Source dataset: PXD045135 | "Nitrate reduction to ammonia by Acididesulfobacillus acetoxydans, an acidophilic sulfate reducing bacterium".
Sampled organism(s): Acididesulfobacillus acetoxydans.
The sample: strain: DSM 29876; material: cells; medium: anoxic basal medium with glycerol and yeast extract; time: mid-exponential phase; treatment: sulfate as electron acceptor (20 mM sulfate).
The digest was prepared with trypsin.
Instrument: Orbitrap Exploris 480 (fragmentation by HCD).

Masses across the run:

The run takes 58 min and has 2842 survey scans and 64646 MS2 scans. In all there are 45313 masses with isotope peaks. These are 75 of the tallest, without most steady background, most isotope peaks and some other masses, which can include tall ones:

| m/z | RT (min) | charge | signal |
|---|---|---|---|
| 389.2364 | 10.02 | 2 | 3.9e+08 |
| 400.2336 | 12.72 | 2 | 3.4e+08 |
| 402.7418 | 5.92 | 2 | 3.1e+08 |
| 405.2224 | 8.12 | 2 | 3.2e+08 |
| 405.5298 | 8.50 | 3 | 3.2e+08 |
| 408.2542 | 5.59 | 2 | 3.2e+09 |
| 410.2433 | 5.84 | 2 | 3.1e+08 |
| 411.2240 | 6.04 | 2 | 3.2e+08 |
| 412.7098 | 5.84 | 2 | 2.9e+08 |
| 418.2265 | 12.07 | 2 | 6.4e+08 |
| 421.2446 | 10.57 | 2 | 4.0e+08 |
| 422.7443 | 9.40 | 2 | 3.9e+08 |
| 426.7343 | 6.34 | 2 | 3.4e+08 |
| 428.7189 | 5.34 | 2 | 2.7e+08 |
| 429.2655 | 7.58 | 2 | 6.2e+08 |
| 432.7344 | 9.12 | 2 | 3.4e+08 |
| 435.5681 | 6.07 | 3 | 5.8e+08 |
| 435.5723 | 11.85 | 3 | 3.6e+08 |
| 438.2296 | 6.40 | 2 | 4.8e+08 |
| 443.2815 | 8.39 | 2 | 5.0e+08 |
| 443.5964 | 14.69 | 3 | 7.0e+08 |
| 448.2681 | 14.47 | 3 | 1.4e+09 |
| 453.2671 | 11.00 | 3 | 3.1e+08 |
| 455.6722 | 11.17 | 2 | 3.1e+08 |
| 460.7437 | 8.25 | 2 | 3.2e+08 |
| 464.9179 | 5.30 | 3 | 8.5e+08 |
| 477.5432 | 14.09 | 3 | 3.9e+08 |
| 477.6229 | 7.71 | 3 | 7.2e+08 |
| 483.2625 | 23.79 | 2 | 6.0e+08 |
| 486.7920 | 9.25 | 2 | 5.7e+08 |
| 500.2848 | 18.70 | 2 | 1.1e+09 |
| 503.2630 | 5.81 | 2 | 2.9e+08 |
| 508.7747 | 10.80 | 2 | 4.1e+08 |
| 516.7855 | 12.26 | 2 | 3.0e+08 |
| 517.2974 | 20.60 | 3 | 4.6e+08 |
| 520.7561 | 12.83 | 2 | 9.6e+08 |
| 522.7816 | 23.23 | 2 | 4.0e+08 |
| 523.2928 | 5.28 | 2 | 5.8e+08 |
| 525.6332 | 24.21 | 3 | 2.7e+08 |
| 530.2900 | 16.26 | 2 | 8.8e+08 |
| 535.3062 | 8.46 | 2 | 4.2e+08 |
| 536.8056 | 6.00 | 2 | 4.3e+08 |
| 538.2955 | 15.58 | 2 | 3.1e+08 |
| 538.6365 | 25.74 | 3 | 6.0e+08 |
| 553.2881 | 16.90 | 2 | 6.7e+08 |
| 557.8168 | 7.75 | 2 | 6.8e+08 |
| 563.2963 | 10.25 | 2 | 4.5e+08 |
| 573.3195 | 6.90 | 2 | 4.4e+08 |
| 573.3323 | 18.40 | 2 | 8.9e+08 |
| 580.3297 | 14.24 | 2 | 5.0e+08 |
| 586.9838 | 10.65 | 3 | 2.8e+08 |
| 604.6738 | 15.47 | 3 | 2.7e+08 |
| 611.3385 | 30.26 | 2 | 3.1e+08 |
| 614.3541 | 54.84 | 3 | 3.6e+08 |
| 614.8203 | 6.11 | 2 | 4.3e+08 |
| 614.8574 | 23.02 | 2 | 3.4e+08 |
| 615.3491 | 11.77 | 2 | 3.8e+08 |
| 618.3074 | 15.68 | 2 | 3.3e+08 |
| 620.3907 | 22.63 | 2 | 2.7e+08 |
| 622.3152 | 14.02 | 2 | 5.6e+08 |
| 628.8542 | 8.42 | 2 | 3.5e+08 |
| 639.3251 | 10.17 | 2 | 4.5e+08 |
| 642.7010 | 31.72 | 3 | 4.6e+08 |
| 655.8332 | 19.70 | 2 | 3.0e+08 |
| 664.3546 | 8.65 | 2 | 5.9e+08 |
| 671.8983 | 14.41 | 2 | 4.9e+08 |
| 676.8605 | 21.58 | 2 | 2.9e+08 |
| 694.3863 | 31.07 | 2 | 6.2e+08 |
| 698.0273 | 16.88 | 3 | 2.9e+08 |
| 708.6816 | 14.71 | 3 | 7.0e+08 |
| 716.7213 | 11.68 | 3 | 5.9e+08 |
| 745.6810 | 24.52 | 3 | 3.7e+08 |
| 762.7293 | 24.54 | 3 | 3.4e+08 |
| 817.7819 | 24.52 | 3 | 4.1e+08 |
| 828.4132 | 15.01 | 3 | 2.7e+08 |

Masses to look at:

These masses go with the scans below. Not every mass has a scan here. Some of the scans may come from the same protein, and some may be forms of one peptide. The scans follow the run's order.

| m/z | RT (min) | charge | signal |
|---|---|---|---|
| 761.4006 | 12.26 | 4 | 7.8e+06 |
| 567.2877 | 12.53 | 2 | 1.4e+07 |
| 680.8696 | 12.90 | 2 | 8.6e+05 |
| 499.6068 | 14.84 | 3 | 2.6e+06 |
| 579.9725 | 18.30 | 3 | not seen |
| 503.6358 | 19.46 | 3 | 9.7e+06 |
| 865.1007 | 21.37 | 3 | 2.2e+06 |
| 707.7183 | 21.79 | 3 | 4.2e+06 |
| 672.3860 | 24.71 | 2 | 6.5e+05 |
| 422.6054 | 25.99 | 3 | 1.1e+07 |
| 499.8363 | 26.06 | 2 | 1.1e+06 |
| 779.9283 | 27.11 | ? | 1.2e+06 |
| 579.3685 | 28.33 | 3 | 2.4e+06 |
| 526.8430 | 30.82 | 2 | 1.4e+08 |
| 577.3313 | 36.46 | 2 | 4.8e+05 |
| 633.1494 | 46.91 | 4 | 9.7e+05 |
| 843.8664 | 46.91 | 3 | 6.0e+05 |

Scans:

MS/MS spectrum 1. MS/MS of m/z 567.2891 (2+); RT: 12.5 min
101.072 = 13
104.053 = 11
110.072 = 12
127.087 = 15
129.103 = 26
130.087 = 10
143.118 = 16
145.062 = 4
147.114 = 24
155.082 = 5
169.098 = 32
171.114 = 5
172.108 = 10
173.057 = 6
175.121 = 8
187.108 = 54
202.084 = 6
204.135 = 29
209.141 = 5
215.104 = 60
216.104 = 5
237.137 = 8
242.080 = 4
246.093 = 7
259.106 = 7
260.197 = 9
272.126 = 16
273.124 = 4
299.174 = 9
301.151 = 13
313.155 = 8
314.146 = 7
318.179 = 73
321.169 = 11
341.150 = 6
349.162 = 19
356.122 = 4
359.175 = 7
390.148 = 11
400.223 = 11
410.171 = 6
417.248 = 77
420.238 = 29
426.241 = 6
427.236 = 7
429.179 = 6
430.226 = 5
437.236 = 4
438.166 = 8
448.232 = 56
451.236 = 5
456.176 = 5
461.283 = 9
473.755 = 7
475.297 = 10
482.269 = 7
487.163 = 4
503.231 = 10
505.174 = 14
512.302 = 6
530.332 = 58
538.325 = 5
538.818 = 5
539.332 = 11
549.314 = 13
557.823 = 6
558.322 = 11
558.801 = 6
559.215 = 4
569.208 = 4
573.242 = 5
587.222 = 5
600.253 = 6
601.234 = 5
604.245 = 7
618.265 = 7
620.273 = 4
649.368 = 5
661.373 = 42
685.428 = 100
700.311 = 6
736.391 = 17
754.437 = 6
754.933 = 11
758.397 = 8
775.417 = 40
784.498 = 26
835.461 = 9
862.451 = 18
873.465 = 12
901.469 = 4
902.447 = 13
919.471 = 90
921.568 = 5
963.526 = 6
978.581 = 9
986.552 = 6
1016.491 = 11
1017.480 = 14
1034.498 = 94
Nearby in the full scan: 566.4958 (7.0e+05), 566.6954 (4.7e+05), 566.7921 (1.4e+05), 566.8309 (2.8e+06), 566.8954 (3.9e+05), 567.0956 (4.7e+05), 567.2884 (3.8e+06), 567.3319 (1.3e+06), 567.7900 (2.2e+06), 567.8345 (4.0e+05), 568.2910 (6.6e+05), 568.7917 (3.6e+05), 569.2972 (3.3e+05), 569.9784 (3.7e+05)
Candidate: VDGSNMIVNGK (prob. 0.99)
Peak labels: 104.053 M immonium; 129.103 y1-H2O; 130.087 y1-NH3; 145.062 internal GS; 147.114 y1; 173.057 internal DG; 187.108 a2; 202.084 internal SN; 204.135 y2; 215.104 b2; 246.093 internal NM; 259.106 internal GSN; 272.126 b3; 301.151 y3-NH3; 318.179 y3; 341.150 b4-H2O; 359.175 internal NMI; 390.148 internal GSNM; 400.223 y4-NH3; 417.248 y4; 451.236 y9-H2O 2+; 456.176 b5-NH3; 530.332 y5; 587.222 b6-NH3; 604.245 b6; 661.373 y6; 758.397 y7-NH3; 775.417 y7; 862.451 y8; 901.469 y9-H2O; 902.447 y9-NH3; 919.471 y9; 1016.491 y10-H2O; 1017.480 y10-NH3; 1034.498 y10
Likely also present: GPGHVPLSQLK, 2+, precursor 566.83. Ions: 155.082 b2; 260.197 y2; 349.162 b4; 448.232 b5; 685.428 y6; 784.498 y7; 873.465 b9; 978.581 y9; 986.552 b10

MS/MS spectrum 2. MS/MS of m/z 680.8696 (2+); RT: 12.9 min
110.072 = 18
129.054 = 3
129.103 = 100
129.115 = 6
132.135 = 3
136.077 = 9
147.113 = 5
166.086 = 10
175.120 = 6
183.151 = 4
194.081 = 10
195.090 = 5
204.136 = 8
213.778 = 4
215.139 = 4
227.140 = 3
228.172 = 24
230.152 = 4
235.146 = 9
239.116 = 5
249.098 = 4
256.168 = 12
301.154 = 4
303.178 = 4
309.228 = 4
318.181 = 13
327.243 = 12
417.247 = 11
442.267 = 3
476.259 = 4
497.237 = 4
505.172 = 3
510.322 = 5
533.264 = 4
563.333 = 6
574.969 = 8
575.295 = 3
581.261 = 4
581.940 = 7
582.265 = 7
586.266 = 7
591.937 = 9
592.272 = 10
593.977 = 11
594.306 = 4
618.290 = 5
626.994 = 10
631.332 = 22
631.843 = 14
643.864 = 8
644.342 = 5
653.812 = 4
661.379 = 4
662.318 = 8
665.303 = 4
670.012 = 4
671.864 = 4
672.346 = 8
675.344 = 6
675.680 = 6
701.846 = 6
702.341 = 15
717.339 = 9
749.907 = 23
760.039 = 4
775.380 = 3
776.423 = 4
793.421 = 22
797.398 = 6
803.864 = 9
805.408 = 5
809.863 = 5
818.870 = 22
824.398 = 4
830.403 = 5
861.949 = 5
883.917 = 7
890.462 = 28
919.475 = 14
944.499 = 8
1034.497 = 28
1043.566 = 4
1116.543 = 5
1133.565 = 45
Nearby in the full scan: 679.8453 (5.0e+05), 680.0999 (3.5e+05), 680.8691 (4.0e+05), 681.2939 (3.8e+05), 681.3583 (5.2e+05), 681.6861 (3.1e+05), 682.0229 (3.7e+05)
Compared with scan 1, the neutral mass is about 227.16 Da heavier. Recurring here: scan 1's y1, y2, y3, y4, y6, y9 and y10. Shifted by that mass: that scan's b2 to 442.267 (b4 here).
Candidate: VKVDGSNMIVNGK (prob. 0.99)
Peak labels: 129.103 y1-H2O; 147.113 y1; 204.136 y2; 228.172 b2; 301.154 y3-NH3; 309.228 b3-H2O; 318.181 y3; 327.243 b3; 417.247 y4; 442.267 b4; 631.332 y12 2+; 644.342 y6-NH3; 661.379 y6; 671.864 precursor-H2O 2+; 672.346 precursor-NH3 2+; 919.475 y9; 944.499 b9; 1034.497 y10; 1043.566 b10; 1116.543 y11-NH3; 1133.565 y11

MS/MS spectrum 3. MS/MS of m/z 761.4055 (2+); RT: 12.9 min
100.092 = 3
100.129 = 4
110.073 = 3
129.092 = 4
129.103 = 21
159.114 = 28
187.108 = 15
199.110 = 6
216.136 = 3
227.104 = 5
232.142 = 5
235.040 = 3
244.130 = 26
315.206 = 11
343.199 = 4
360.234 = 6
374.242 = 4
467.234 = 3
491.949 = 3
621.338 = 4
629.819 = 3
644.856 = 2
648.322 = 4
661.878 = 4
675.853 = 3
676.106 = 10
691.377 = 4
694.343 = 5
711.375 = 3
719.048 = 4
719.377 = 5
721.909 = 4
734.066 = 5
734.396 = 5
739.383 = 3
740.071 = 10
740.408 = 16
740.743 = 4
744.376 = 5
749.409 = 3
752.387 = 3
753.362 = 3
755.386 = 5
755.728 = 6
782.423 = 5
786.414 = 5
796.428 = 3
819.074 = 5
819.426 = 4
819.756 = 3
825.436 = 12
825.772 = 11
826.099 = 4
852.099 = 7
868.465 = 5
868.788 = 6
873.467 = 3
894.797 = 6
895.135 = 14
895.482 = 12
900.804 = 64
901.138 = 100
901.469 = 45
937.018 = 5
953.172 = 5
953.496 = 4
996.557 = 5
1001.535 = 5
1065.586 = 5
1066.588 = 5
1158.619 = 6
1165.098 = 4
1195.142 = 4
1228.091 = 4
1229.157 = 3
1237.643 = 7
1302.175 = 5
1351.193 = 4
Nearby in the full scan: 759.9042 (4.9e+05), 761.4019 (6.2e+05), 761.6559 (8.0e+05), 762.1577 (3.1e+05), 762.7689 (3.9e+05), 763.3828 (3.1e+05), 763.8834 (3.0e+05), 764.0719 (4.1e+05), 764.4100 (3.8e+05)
Candidate: unidentified

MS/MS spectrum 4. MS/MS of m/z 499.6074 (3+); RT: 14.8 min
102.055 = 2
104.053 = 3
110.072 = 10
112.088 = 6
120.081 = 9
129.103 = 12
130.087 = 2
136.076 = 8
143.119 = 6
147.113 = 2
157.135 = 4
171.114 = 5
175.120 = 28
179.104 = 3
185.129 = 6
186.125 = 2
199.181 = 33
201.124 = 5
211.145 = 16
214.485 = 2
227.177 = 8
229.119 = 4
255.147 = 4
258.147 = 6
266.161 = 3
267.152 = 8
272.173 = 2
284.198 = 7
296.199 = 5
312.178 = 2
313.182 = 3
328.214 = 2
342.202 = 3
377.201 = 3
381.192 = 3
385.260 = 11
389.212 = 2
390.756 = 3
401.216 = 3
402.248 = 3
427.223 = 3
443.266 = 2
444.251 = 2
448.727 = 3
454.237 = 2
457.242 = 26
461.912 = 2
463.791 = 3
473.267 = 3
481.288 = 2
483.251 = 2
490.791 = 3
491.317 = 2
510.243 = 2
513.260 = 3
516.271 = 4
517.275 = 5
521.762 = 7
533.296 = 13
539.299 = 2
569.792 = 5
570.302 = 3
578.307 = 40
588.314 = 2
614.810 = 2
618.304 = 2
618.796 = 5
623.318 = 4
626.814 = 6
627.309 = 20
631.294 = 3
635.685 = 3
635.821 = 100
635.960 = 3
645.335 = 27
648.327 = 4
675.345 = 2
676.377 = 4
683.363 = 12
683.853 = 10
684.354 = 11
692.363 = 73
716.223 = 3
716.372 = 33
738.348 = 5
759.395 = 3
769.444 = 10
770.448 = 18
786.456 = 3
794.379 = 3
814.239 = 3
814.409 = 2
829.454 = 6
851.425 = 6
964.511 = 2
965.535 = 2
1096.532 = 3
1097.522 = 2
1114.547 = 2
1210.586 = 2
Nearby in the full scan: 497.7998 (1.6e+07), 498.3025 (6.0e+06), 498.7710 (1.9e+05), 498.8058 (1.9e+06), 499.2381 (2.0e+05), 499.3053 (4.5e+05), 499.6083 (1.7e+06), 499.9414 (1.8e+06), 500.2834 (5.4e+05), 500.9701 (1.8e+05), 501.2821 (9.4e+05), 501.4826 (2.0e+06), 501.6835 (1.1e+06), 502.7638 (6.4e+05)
Candidate: ILDLEHKDW(ox)RR (prob. 0.75)
Peak labels: 102.055 E immonium; 110.072 H immonium; 112.088 R-NH3 immonium; 175.120 y1; 199.181 a2; 201.124 internal LD-CO; 227.177 b2; 229.119 internal LD; 266.161 internal HK; 267.152 y3 2+; 342.202 b3; 381.192 internal HKD; 448.727 y6-NH3 2+; 457.242 y6 2+; 461.912 y10 3+; 516.271 y3-NH3; 521.762 y7 2+; 533.296 y3; 569.792 y8-NH3 2+; 578.307 y8 2+; 626.814 y9-H2O 2+; 627.309 y9-NH3 2+; 631.294 y4-NH3; 635.821 y9 2+; 648.327 y4; 683.363 y10-H2O 2+; 683.853 y10-NH3 2+; 684.354 y10-NH3 2+ 13C; 692.363 y10 2+; 759.395 y5-NH3; 964.511 b8

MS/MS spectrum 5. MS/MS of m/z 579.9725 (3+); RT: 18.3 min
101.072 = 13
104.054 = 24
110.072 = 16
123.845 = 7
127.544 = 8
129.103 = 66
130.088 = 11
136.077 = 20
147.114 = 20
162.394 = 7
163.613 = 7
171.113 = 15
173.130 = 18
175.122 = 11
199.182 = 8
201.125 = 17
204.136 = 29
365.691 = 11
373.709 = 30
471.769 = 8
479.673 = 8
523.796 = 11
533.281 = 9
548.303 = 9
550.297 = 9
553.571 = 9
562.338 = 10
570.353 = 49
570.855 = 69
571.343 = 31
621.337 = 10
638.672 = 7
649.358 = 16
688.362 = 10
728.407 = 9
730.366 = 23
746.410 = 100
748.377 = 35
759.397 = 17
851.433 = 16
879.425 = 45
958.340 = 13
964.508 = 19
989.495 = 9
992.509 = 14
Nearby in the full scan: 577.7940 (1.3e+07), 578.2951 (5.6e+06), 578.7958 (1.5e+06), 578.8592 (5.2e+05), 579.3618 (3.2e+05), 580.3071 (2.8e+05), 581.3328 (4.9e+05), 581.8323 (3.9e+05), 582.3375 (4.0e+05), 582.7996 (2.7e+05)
Candidate: ARAAYQSMIPTTTGAAK (prob. 0.90)
Peak labels: 101.072 Q immonium; 104.054 M immonium; 129.103 y1-H2O; 130.088 y1-NH3; 136.077 Y immonium; 147.114 y1; 201.125 y2-NH3; 365.691 b7-H2O 2+; 373.709 y8 2+; 533.281 b5; 548.303 y6; 649.358 y7; 728.407 y8-H2O; 730.366 b7-H2O; 746.410 y8; 748.377 b7; 879.425 b8; 964.508 a9; 992.509 b9

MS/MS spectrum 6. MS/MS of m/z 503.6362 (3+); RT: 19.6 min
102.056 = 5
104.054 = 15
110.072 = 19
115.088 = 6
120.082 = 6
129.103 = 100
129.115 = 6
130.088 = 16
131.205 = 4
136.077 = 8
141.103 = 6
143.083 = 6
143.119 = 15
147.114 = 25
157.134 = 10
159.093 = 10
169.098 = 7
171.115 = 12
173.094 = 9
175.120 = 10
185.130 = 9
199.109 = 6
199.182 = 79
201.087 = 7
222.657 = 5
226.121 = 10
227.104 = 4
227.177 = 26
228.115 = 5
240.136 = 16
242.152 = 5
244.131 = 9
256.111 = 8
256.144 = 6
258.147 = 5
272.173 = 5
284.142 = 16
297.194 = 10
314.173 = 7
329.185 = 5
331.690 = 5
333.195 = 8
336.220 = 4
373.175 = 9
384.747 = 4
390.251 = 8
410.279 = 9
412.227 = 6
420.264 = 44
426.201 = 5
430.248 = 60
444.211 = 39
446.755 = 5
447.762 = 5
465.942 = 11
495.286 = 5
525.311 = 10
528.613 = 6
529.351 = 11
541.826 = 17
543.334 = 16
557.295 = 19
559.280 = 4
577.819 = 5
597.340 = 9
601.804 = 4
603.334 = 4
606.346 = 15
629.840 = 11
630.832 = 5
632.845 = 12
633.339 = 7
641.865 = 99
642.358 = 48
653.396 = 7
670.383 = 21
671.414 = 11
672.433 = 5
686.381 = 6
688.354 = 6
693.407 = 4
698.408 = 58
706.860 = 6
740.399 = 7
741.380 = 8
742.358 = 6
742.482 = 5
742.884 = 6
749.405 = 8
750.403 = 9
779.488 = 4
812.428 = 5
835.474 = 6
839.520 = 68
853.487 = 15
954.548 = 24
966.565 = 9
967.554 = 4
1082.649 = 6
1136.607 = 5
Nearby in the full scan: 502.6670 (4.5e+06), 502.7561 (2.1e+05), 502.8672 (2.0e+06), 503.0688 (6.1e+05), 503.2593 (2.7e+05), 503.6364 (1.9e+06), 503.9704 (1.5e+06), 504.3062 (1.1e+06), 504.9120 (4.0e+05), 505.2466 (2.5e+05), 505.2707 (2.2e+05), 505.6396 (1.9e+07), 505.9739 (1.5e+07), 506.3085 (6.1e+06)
Candidate: ILAEKDPAKLPWK (prob. 0.99)
Peak labels: 102.056 E immonium; 129.103 y1-H2O; 130.088 y1-NH3; 141.103 internal PA-CO; 147.114 y1; 157.134 internal LA-CO; 159.093 W immonium; 169.098 internal PA; 173.094 internal AE-CO; 185.130 internal LA; 199.182 a2; 201.087 internal AE; 227.177 b2; 240.136 internal EK-H2O; 244.131 internal KD; 256.144 internal PW-CO; 258.147 internal EK; 272.173 y4 2+; 284.142 internal PW; 297.194 internal PAK; 314.173 internal LAE; 329.185 internal AEK; 333.195 y2; 336.220 y5 2+; 373.175 internal EKD; 410.279 internal PAKL; 420.264 y7 2+; 430.248 y3; 444.211 internal AEKD; 465.942 y12 3+; 541.826 y9 2+; 543.334 y4; 597.340 y10-H2O 2+; 606.346 y10 2+; 641.865 y11 2+; 670.383 b6; 698.408 y12 2+; 750.403 b7-NH3; 839.520 y7; 954.548 y8; 966.565 b9; 1082.649 y9

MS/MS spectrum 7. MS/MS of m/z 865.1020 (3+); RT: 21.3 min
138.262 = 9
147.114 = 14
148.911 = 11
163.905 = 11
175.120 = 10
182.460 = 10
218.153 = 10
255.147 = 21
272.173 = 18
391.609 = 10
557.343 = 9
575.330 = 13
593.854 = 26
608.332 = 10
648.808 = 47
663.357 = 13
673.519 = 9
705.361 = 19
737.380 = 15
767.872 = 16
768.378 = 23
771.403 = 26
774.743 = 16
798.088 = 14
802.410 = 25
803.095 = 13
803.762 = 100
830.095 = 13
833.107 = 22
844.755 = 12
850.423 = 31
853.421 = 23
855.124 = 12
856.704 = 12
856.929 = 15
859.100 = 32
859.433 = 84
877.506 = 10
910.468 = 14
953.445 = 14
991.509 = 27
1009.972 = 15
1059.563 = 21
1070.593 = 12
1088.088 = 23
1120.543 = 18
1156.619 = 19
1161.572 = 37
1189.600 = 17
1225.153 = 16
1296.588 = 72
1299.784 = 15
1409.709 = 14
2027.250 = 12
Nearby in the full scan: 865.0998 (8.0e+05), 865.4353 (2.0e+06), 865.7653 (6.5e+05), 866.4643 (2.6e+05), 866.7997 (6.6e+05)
Candidate: ASFLRLNQEREEEGQTTFANPR (prob. 0.90)
Peak labels: 175.120 y1; 255.147 y2-NH3; 272.173 y2; 575.330 b5; 608.332 b10 2+; 705.361 y6; 737.380 b12 2+; 767.872 y13 2+; 768.378 y13 2+ 13C; 859.100 precursor-H2O 3+; 859.433 precursor-NH3 3+; 953.445 y16 2+; 991.509 y9; 1009.972 y17 2+; 1059.563 b9; 1120.543 y10; 1161.572 b20 2+

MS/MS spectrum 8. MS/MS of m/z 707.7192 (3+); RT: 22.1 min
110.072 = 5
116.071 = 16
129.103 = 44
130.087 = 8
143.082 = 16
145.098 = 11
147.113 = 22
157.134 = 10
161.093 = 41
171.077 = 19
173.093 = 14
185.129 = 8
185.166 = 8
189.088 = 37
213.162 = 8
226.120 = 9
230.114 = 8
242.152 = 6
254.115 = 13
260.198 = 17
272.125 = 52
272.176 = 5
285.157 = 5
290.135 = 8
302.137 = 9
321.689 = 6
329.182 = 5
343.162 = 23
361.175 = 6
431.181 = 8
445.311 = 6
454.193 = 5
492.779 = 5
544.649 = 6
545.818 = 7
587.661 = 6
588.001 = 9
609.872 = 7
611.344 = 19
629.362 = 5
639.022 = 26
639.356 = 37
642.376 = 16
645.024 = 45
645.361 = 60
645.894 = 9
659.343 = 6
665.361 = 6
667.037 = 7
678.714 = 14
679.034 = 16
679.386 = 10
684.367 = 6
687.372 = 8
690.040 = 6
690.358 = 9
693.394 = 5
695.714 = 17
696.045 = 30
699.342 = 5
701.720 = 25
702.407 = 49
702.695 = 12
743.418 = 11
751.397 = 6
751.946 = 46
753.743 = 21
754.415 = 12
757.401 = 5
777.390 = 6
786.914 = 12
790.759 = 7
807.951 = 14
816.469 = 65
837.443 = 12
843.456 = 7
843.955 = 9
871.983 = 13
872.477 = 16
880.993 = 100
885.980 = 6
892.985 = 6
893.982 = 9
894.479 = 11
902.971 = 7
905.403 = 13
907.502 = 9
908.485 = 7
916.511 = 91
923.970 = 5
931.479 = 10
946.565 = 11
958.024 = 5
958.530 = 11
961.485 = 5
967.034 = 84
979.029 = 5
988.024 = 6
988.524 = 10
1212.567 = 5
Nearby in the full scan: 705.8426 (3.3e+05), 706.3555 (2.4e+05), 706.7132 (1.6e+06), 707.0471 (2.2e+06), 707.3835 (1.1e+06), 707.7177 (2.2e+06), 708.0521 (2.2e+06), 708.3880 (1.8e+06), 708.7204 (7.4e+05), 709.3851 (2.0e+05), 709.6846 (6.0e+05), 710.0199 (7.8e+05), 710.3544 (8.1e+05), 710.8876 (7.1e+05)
Candidate: STTAEEVNAKFREAAAGKLK (prob. 0.99)
Peak labels: 129.103 y1-H2O; 130.087 y1-NH3; 143.082 internal AA; 145.098 internal TA-CO; 147.113 y1; 161.093 a2; 171.077 b2-H2O; 173.093 internal TA; 189.088 b2; 260.198 y2; 272.125 b3-H2O; 285.157 internal VNA; 290.135 b3; 302.137 internal TAE; 343.162 b4-H2O; 361.175 b4; 431.181 internal TAEE; 445.311 y4; 545.818 y10 2+; 609.872 y11 2+; 611.344 y17 3+; 645.024 y18 3+; 645.361 y18 3+ 13C; 701.720 precursor-H2O 3+; 702.407 y13 2+; 751.946 y14 2+; 807.951 y15-NH3 2+; 816.469 y15 2+; 871.983 y16-H2O 2+; 872.477 y16-NH3 2+; 880.993 y16 2+; 907.502 y17-H2O 2+; 916.511 y17 2+; 931.479 b18 2+; 958.024 y18-H2O 2+; 958.530 y18-NH3 2+; 967.034 y18 2+; 988.024 b19 2+; 988.524 b19 2+ 13C

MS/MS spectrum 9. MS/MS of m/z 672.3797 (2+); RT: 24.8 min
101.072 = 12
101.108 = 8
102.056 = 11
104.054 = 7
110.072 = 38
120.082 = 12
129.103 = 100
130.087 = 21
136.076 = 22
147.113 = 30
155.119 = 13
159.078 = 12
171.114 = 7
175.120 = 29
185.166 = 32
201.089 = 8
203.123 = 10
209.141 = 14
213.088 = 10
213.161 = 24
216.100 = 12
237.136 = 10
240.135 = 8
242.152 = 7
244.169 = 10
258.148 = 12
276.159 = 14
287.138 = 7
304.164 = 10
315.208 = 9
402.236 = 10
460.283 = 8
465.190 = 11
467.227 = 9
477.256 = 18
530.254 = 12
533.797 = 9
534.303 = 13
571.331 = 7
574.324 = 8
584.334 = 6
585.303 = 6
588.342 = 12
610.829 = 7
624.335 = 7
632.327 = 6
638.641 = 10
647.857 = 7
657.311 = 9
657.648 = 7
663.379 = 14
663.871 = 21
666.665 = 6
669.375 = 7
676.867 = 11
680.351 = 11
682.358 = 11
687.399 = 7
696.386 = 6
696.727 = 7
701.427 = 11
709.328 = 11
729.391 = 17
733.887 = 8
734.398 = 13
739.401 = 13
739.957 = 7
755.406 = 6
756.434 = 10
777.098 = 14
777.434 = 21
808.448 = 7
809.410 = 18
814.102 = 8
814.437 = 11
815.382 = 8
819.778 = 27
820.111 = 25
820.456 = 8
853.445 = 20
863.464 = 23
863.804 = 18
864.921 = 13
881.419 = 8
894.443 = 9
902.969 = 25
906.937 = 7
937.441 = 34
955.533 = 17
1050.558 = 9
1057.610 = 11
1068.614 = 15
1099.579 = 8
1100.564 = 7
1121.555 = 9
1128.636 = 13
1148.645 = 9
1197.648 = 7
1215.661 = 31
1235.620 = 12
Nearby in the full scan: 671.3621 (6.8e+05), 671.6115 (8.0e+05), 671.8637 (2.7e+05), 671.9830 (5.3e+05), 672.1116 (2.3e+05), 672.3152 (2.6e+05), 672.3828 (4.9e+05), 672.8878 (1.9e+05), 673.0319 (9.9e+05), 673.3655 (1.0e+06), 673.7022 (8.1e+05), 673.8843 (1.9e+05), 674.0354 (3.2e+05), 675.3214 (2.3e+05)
Candidate: KSAENLLQAIEK (prob. 0.90)
Peak labels: 101.072 Q immonium; 101.108 a1; 102.056 E immonium; 129.103 y1-H2O; 130.087 y1-NH3; 147.113 y1; 258.148 y2-H2O; 276.159 y2; 460.283 y4; 530.254 b5; 588.342 y5; 663.379 precursor-H2O 2+; 663.871 precursor-NH3 2+; 701.427 y6; 739.401 b7-NH3; 756.434 b7; 955.533 b9; 1057.610 y9; 1068.614 b10; 1128.636 y10; 1197.648 b11; 1215.661 y11

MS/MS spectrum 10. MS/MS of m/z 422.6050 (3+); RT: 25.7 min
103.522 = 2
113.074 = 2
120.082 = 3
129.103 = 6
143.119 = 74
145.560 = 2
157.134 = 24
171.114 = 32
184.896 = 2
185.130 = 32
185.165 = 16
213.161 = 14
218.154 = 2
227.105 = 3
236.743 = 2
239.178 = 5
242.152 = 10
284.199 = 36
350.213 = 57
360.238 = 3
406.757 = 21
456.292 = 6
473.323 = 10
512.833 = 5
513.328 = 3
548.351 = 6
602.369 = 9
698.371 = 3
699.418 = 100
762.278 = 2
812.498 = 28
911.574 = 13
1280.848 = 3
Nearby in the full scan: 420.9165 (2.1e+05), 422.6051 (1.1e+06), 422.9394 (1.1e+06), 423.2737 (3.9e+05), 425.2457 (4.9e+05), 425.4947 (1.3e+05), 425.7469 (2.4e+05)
Candidate: AVALVLPELKGR (prob. 0.99)
Peak labels: 143.119 a2; 157.134 internal AL-CO; 171.114 b2; 185.130 internal AL; 185.165 internal LV-CO; 213.161 internal LV; 227.105 internal PE; 242.152 b3; 284.199 internal VAL; 350.213 y6 2+; 360.238 y3; 406.757 y7 2+; 456.292 y8 2+; 473.323 y4; 512.833 y9 2+; 548.351 y10 2+; 602.369 y5; 699.418 y6; 812.498 y7; 911.574 y8

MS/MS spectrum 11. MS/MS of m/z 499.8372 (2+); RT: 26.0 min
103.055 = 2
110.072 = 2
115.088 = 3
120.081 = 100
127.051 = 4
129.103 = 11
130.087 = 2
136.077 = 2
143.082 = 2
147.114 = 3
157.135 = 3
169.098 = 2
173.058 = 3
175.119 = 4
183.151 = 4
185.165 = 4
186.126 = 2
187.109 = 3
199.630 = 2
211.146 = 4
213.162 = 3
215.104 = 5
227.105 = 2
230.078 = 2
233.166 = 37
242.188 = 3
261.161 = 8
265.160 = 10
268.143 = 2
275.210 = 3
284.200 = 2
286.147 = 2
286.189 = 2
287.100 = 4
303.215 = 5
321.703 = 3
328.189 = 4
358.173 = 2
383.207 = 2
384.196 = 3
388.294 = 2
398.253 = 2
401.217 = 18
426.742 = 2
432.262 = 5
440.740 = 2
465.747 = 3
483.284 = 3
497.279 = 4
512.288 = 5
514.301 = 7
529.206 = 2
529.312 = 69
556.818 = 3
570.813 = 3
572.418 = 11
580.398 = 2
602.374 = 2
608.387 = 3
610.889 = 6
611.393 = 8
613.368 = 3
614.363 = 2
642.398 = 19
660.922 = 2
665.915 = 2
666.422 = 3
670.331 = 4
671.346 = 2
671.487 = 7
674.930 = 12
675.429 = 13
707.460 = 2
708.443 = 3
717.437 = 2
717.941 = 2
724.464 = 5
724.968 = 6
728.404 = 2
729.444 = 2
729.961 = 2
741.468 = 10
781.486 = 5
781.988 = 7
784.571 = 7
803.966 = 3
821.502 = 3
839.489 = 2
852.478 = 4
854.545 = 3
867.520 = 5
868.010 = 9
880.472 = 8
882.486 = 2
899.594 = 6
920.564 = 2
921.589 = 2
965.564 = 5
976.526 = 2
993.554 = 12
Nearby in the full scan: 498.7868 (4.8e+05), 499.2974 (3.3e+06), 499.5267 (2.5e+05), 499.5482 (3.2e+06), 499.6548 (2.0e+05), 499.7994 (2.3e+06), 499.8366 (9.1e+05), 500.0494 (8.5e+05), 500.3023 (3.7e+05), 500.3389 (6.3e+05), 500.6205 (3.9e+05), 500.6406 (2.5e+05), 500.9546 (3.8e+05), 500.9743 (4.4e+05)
Candidate: VDLVAILKK (prob. 0.90)
Peak labels: 129.103 y1-H2O; 130.087 y1-NH3; 147.114 y1; 187.109 a2; 215.104 b2; 275.210 y2; 328.189 b3; 388.294 y3; 572.418 y5; 671.487 y6; 724.464 b7; 784.571 y7; 899.594 y8

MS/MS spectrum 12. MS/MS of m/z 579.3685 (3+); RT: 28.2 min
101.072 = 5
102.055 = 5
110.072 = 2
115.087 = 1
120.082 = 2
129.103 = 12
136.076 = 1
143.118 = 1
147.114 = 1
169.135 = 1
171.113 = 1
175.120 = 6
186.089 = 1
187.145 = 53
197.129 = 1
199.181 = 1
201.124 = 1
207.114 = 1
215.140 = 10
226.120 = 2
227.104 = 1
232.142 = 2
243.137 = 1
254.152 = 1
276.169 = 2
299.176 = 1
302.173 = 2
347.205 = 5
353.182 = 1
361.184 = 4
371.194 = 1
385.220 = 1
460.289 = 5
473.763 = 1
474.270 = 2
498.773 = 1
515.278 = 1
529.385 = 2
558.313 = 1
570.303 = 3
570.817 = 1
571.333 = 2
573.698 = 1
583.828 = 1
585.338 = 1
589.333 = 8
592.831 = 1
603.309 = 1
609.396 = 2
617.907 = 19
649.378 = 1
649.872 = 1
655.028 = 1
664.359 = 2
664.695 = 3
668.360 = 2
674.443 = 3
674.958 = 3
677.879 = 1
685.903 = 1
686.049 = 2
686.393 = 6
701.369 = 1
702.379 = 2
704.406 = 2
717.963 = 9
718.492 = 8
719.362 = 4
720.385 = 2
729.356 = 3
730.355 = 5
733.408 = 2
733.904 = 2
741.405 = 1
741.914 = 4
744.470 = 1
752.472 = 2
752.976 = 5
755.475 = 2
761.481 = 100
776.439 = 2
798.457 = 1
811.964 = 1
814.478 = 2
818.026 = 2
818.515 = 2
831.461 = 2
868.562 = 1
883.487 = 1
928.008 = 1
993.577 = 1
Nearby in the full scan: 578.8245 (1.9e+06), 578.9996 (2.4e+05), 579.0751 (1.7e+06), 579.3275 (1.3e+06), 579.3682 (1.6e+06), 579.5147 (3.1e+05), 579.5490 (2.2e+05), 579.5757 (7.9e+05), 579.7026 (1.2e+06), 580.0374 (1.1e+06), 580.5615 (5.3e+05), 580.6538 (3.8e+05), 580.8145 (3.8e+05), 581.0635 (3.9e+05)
Candidate: TISSLPLRLPEKILR (prob. 0.99)
Peak labels: 102.055 E immonium; 175.120 y1; 187.145 a2; 197.129 b2-H2O; 201.124 internal IS; 215.140 b2; 227.104 internal PE; 302.173 b3; 371.194 b4-H2O; 529.385 y4; 573.698 precursor-NH3 3+; 609.396 y10-NH3 2+; 617.907 y10 2+; 674.443 y11 2+; 717.963 y12 2+; 752.472 y13-H2O 2+; 752.976 y13-NH3 2+; 755.475 y6; 761.481 y13 2+; 818.026 y14 2+; 868.562 y7
Likely also present: RLDSLTKPQGSLGQLEEIATR, 4+, precursor 578.82. Ions: 276.169 y2; 347.205 y3; 385.220 b3; 460.289 y4; 585.338 b5; 589.333 y5; 814.478 b7; 831.461 y7

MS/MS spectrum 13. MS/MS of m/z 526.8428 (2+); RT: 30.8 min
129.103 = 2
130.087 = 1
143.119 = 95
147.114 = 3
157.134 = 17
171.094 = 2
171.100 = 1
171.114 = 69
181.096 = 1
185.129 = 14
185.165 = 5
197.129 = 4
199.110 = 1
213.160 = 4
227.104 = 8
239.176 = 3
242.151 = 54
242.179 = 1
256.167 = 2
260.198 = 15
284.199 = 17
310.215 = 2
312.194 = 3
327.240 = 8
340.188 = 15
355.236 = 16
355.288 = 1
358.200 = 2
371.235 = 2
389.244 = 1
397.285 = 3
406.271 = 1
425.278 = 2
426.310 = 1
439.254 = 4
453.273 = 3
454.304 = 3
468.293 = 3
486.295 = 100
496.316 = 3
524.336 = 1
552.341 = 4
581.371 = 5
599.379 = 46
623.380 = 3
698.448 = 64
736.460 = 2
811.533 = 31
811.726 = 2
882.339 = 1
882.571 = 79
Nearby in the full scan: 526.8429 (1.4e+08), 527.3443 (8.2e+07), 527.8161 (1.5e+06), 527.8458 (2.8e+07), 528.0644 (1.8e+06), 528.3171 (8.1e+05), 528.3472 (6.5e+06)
Against scan 10, the neutral mass is about 213.12 Da lighter. The peaks in common include scan 10's b2 and b3. Moved by the same mass: that scan's y3 to 147.114 (y1 here), y4 to 260.198 (y2 here), y5 to 389.244 (y3 here), y6 to 486.295 (y4 here), y7 to 599.379 (y5 here).
Candidate: AVALVLPELK (prob. 0.99)
Peak labels: 129.103 y1-H2O; 130.087 y1-NH3; 143.119 a2; 147.114 y1; 157.134 internal AL-CO; 171.114 b2; 185.129 internal AL; 185.165 internal LV-CO; 199.110 internal PE-CO; 213.160 internal LV; 227.104 internal PE; 242.151 b3; 260.198 y2; 284.199 internal VAL; 310.215 internal VLP; 327.240 a4; 340.188 internal LPE; 355.236 b4; 371.235 y3-H2O; 389.244 y3; 397.285 internal ALVL; 406.271 y7 2+; 426.310 a5; 453.273 internal LPEL; 454.304 b5; 486.295 y4; 581.371 y5-H2O; 599.379 y5; 698.448 y6; 811.533 y7; 882.571 y8

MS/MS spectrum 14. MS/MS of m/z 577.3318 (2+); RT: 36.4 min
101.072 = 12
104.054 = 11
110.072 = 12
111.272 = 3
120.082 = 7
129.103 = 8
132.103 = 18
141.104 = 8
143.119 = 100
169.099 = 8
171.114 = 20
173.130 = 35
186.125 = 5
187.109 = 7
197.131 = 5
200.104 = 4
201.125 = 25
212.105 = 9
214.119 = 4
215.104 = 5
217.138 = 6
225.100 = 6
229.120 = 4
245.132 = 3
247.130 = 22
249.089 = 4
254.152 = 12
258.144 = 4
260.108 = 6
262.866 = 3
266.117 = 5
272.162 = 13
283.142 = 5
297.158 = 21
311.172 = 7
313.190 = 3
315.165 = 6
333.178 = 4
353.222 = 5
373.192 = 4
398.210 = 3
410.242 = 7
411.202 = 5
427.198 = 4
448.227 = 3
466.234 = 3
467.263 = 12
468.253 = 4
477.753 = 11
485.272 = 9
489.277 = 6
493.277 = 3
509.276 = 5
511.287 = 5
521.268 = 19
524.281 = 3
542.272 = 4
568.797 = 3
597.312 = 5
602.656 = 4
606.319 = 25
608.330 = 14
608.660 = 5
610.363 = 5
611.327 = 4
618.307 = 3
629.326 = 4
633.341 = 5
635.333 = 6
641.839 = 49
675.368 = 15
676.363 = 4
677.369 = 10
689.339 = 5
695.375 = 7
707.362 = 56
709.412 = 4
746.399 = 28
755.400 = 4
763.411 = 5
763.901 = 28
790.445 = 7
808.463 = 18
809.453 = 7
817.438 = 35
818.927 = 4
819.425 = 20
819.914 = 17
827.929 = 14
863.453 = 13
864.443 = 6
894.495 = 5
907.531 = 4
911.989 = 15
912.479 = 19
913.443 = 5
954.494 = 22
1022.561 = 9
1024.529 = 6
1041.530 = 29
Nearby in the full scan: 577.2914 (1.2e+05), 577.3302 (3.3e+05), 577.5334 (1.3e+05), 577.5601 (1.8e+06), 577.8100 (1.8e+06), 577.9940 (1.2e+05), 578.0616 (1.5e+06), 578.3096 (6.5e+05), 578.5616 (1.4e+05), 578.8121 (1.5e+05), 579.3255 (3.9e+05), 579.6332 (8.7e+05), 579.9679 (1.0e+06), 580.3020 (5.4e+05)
Candidate: VPTPNVSLVDL (prob. 0.90)
Peak labels: 132.103 y1; 197.131 b2; 229.120 y2-H2O; 247.130 y2; 509.276 b5; 677.369 b7-H2O; 695.375 b7; 790.445 b8-H2O; 808.463 b8; 907.531 b9; 1022.561 b10

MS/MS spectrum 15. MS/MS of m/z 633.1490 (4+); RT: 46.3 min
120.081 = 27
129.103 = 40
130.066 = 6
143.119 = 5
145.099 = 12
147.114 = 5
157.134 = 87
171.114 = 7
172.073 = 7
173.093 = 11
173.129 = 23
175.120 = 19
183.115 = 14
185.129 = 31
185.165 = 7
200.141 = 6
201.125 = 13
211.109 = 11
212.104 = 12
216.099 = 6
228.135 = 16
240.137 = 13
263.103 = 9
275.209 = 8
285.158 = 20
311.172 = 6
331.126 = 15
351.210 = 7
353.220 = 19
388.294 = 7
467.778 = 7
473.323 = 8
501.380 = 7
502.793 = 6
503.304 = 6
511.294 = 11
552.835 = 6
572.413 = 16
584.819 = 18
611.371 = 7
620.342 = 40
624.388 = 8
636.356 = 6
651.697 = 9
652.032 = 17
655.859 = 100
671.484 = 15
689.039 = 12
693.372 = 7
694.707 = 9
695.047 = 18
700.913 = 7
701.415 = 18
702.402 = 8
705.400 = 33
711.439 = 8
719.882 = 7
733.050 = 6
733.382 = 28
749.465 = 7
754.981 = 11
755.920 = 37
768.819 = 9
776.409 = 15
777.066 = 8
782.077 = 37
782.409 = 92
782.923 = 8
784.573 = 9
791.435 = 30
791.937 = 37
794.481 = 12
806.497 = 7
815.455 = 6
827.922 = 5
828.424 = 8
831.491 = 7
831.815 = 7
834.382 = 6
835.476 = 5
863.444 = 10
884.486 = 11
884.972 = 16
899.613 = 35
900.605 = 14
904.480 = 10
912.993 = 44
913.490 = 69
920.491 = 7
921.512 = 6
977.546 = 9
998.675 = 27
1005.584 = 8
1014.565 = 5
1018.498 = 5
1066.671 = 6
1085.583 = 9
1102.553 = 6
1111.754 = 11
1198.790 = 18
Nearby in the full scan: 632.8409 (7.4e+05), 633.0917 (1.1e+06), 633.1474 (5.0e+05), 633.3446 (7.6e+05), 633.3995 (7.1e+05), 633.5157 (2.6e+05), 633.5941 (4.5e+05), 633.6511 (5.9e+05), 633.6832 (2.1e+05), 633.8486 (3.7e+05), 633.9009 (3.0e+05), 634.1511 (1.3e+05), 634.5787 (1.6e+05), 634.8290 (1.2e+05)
Relative to scan 11, this peptide measures about 1530.91 Da heavier. Shared peaks include scan 11's y1, y2, y3, y5, y6, y7 and y8.
Candidate: LNGLAVRVPTPNVSLVDLVAILKK (prob. 0.90)
Peak labels: 129.103 y1-H2O; 147.114 y1; 200.141 a2; 211.109 b2-NH3; 228.135 b2; 275.209 y2; 285.158 b3; 388.294 y3; 501.380 y4; 572.413 y5; 671.484 y6; 700.913 b14-H2O 2+; 711.439 y20 3+; 754.981 y14 2+; 784.573 y7; 806.497 b8-NH3; 899.613 y8; 998.675 y9; 1066.671 y20 2+; 1111.754 y10; 1198.790 y11

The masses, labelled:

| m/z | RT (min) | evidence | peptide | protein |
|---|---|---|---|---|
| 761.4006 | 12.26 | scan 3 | unknown | - |
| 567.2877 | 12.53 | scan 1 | VDGSNMIVNGK | Glyceraldehyde-3-phosphate dehydrogenase (A0A8S0X5T8) |
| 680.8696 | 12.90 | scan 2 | VKVDGSNMIVNGK | Glyceraldehyde-3-phosphate dehydrogenase (A0A8S0X5T8) |
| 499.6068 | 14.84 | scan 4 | ILDLEHKDW(ox)RR (uncertain) | Glyceraldehyde-3-phosphate dehydrogenase (A0A8S0X5T8), if the peptide is right |
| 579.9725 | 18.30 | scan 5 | ARAAYQSMIPTTTGAAK | Glyceraldehyde-3-phosphate dehydrogenase (A0A8S0X5T8) |
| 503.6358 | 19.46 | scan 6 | ILAEKDPAKLPWK | Glyceraldehyde-3-phosphate dehydrogenase (A0A8S0X5T8) |
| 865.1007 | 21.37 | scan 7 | ASFLRLNQEREEEGQTTFANPR | ligA |
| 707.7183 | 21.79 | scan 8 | STTAEEVNAKFREAAAGKLK | Glyceraldehyde-3-phosphate dehydrogenase (A0A8S0X5T8) |
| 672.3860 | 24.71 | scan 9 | KSAENLLQAIEK | ligA |
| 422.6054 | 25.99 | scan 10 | AVALVLPELKGR | Glyceraldehyde-3-phosphate dehydrogenase (A0A8S0X5T8) |
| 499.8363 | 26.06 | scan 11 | VDLVAILKK | Glyceraldehyde-3-phosphate dehydrogenase (A0A8S0X5T8) |
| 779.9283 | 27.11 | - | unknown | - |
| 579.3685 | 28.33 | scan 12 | TISSLPLRLPEKILR | ligA |
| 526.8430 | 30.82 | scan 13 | AVALVLPELK | Glyceraldehyde-3-phosphate dehydrogenase (A0A8S0X5T8) |
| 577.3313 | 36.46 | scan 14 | VPTPNVSLVDL | Glyceraldehyde-3-phosphate dehydrogenase (A0A8S0X5T8) |
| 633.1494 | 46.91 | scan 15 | LNGLAVRVPTPNVSLVDLVAILKK | Glyceraldehyde-3-phosphate dehydrogenase (A0A8S0X5T8) |
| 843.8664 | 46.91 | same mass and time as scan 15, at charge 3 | LNGLAVRVPTPNVSLVDLVAILKK | Glyceraldehyde-3-phosphate dehydrogenase (A0A8S0X5T8) |

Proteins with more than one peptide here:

- Scans 1, 2, 5, 6, 8, 10, 11, 13, 14 and 15: 10 peptides of Glyceraldehyde-3-phosphate dehydrogenase (DEACI_2591, A0A8S0X5T8). These scans cover residues 59-71, 75-87 and 199-271 of its 336 residues. Scan 4 may belong here too.
- Scans 7, 9 and 12: 3 peptides of DNA ligase (ligA, A0A8S0XZ62). These scans cover residues 185-199, 211-232 and 521-532 of its 713 residues.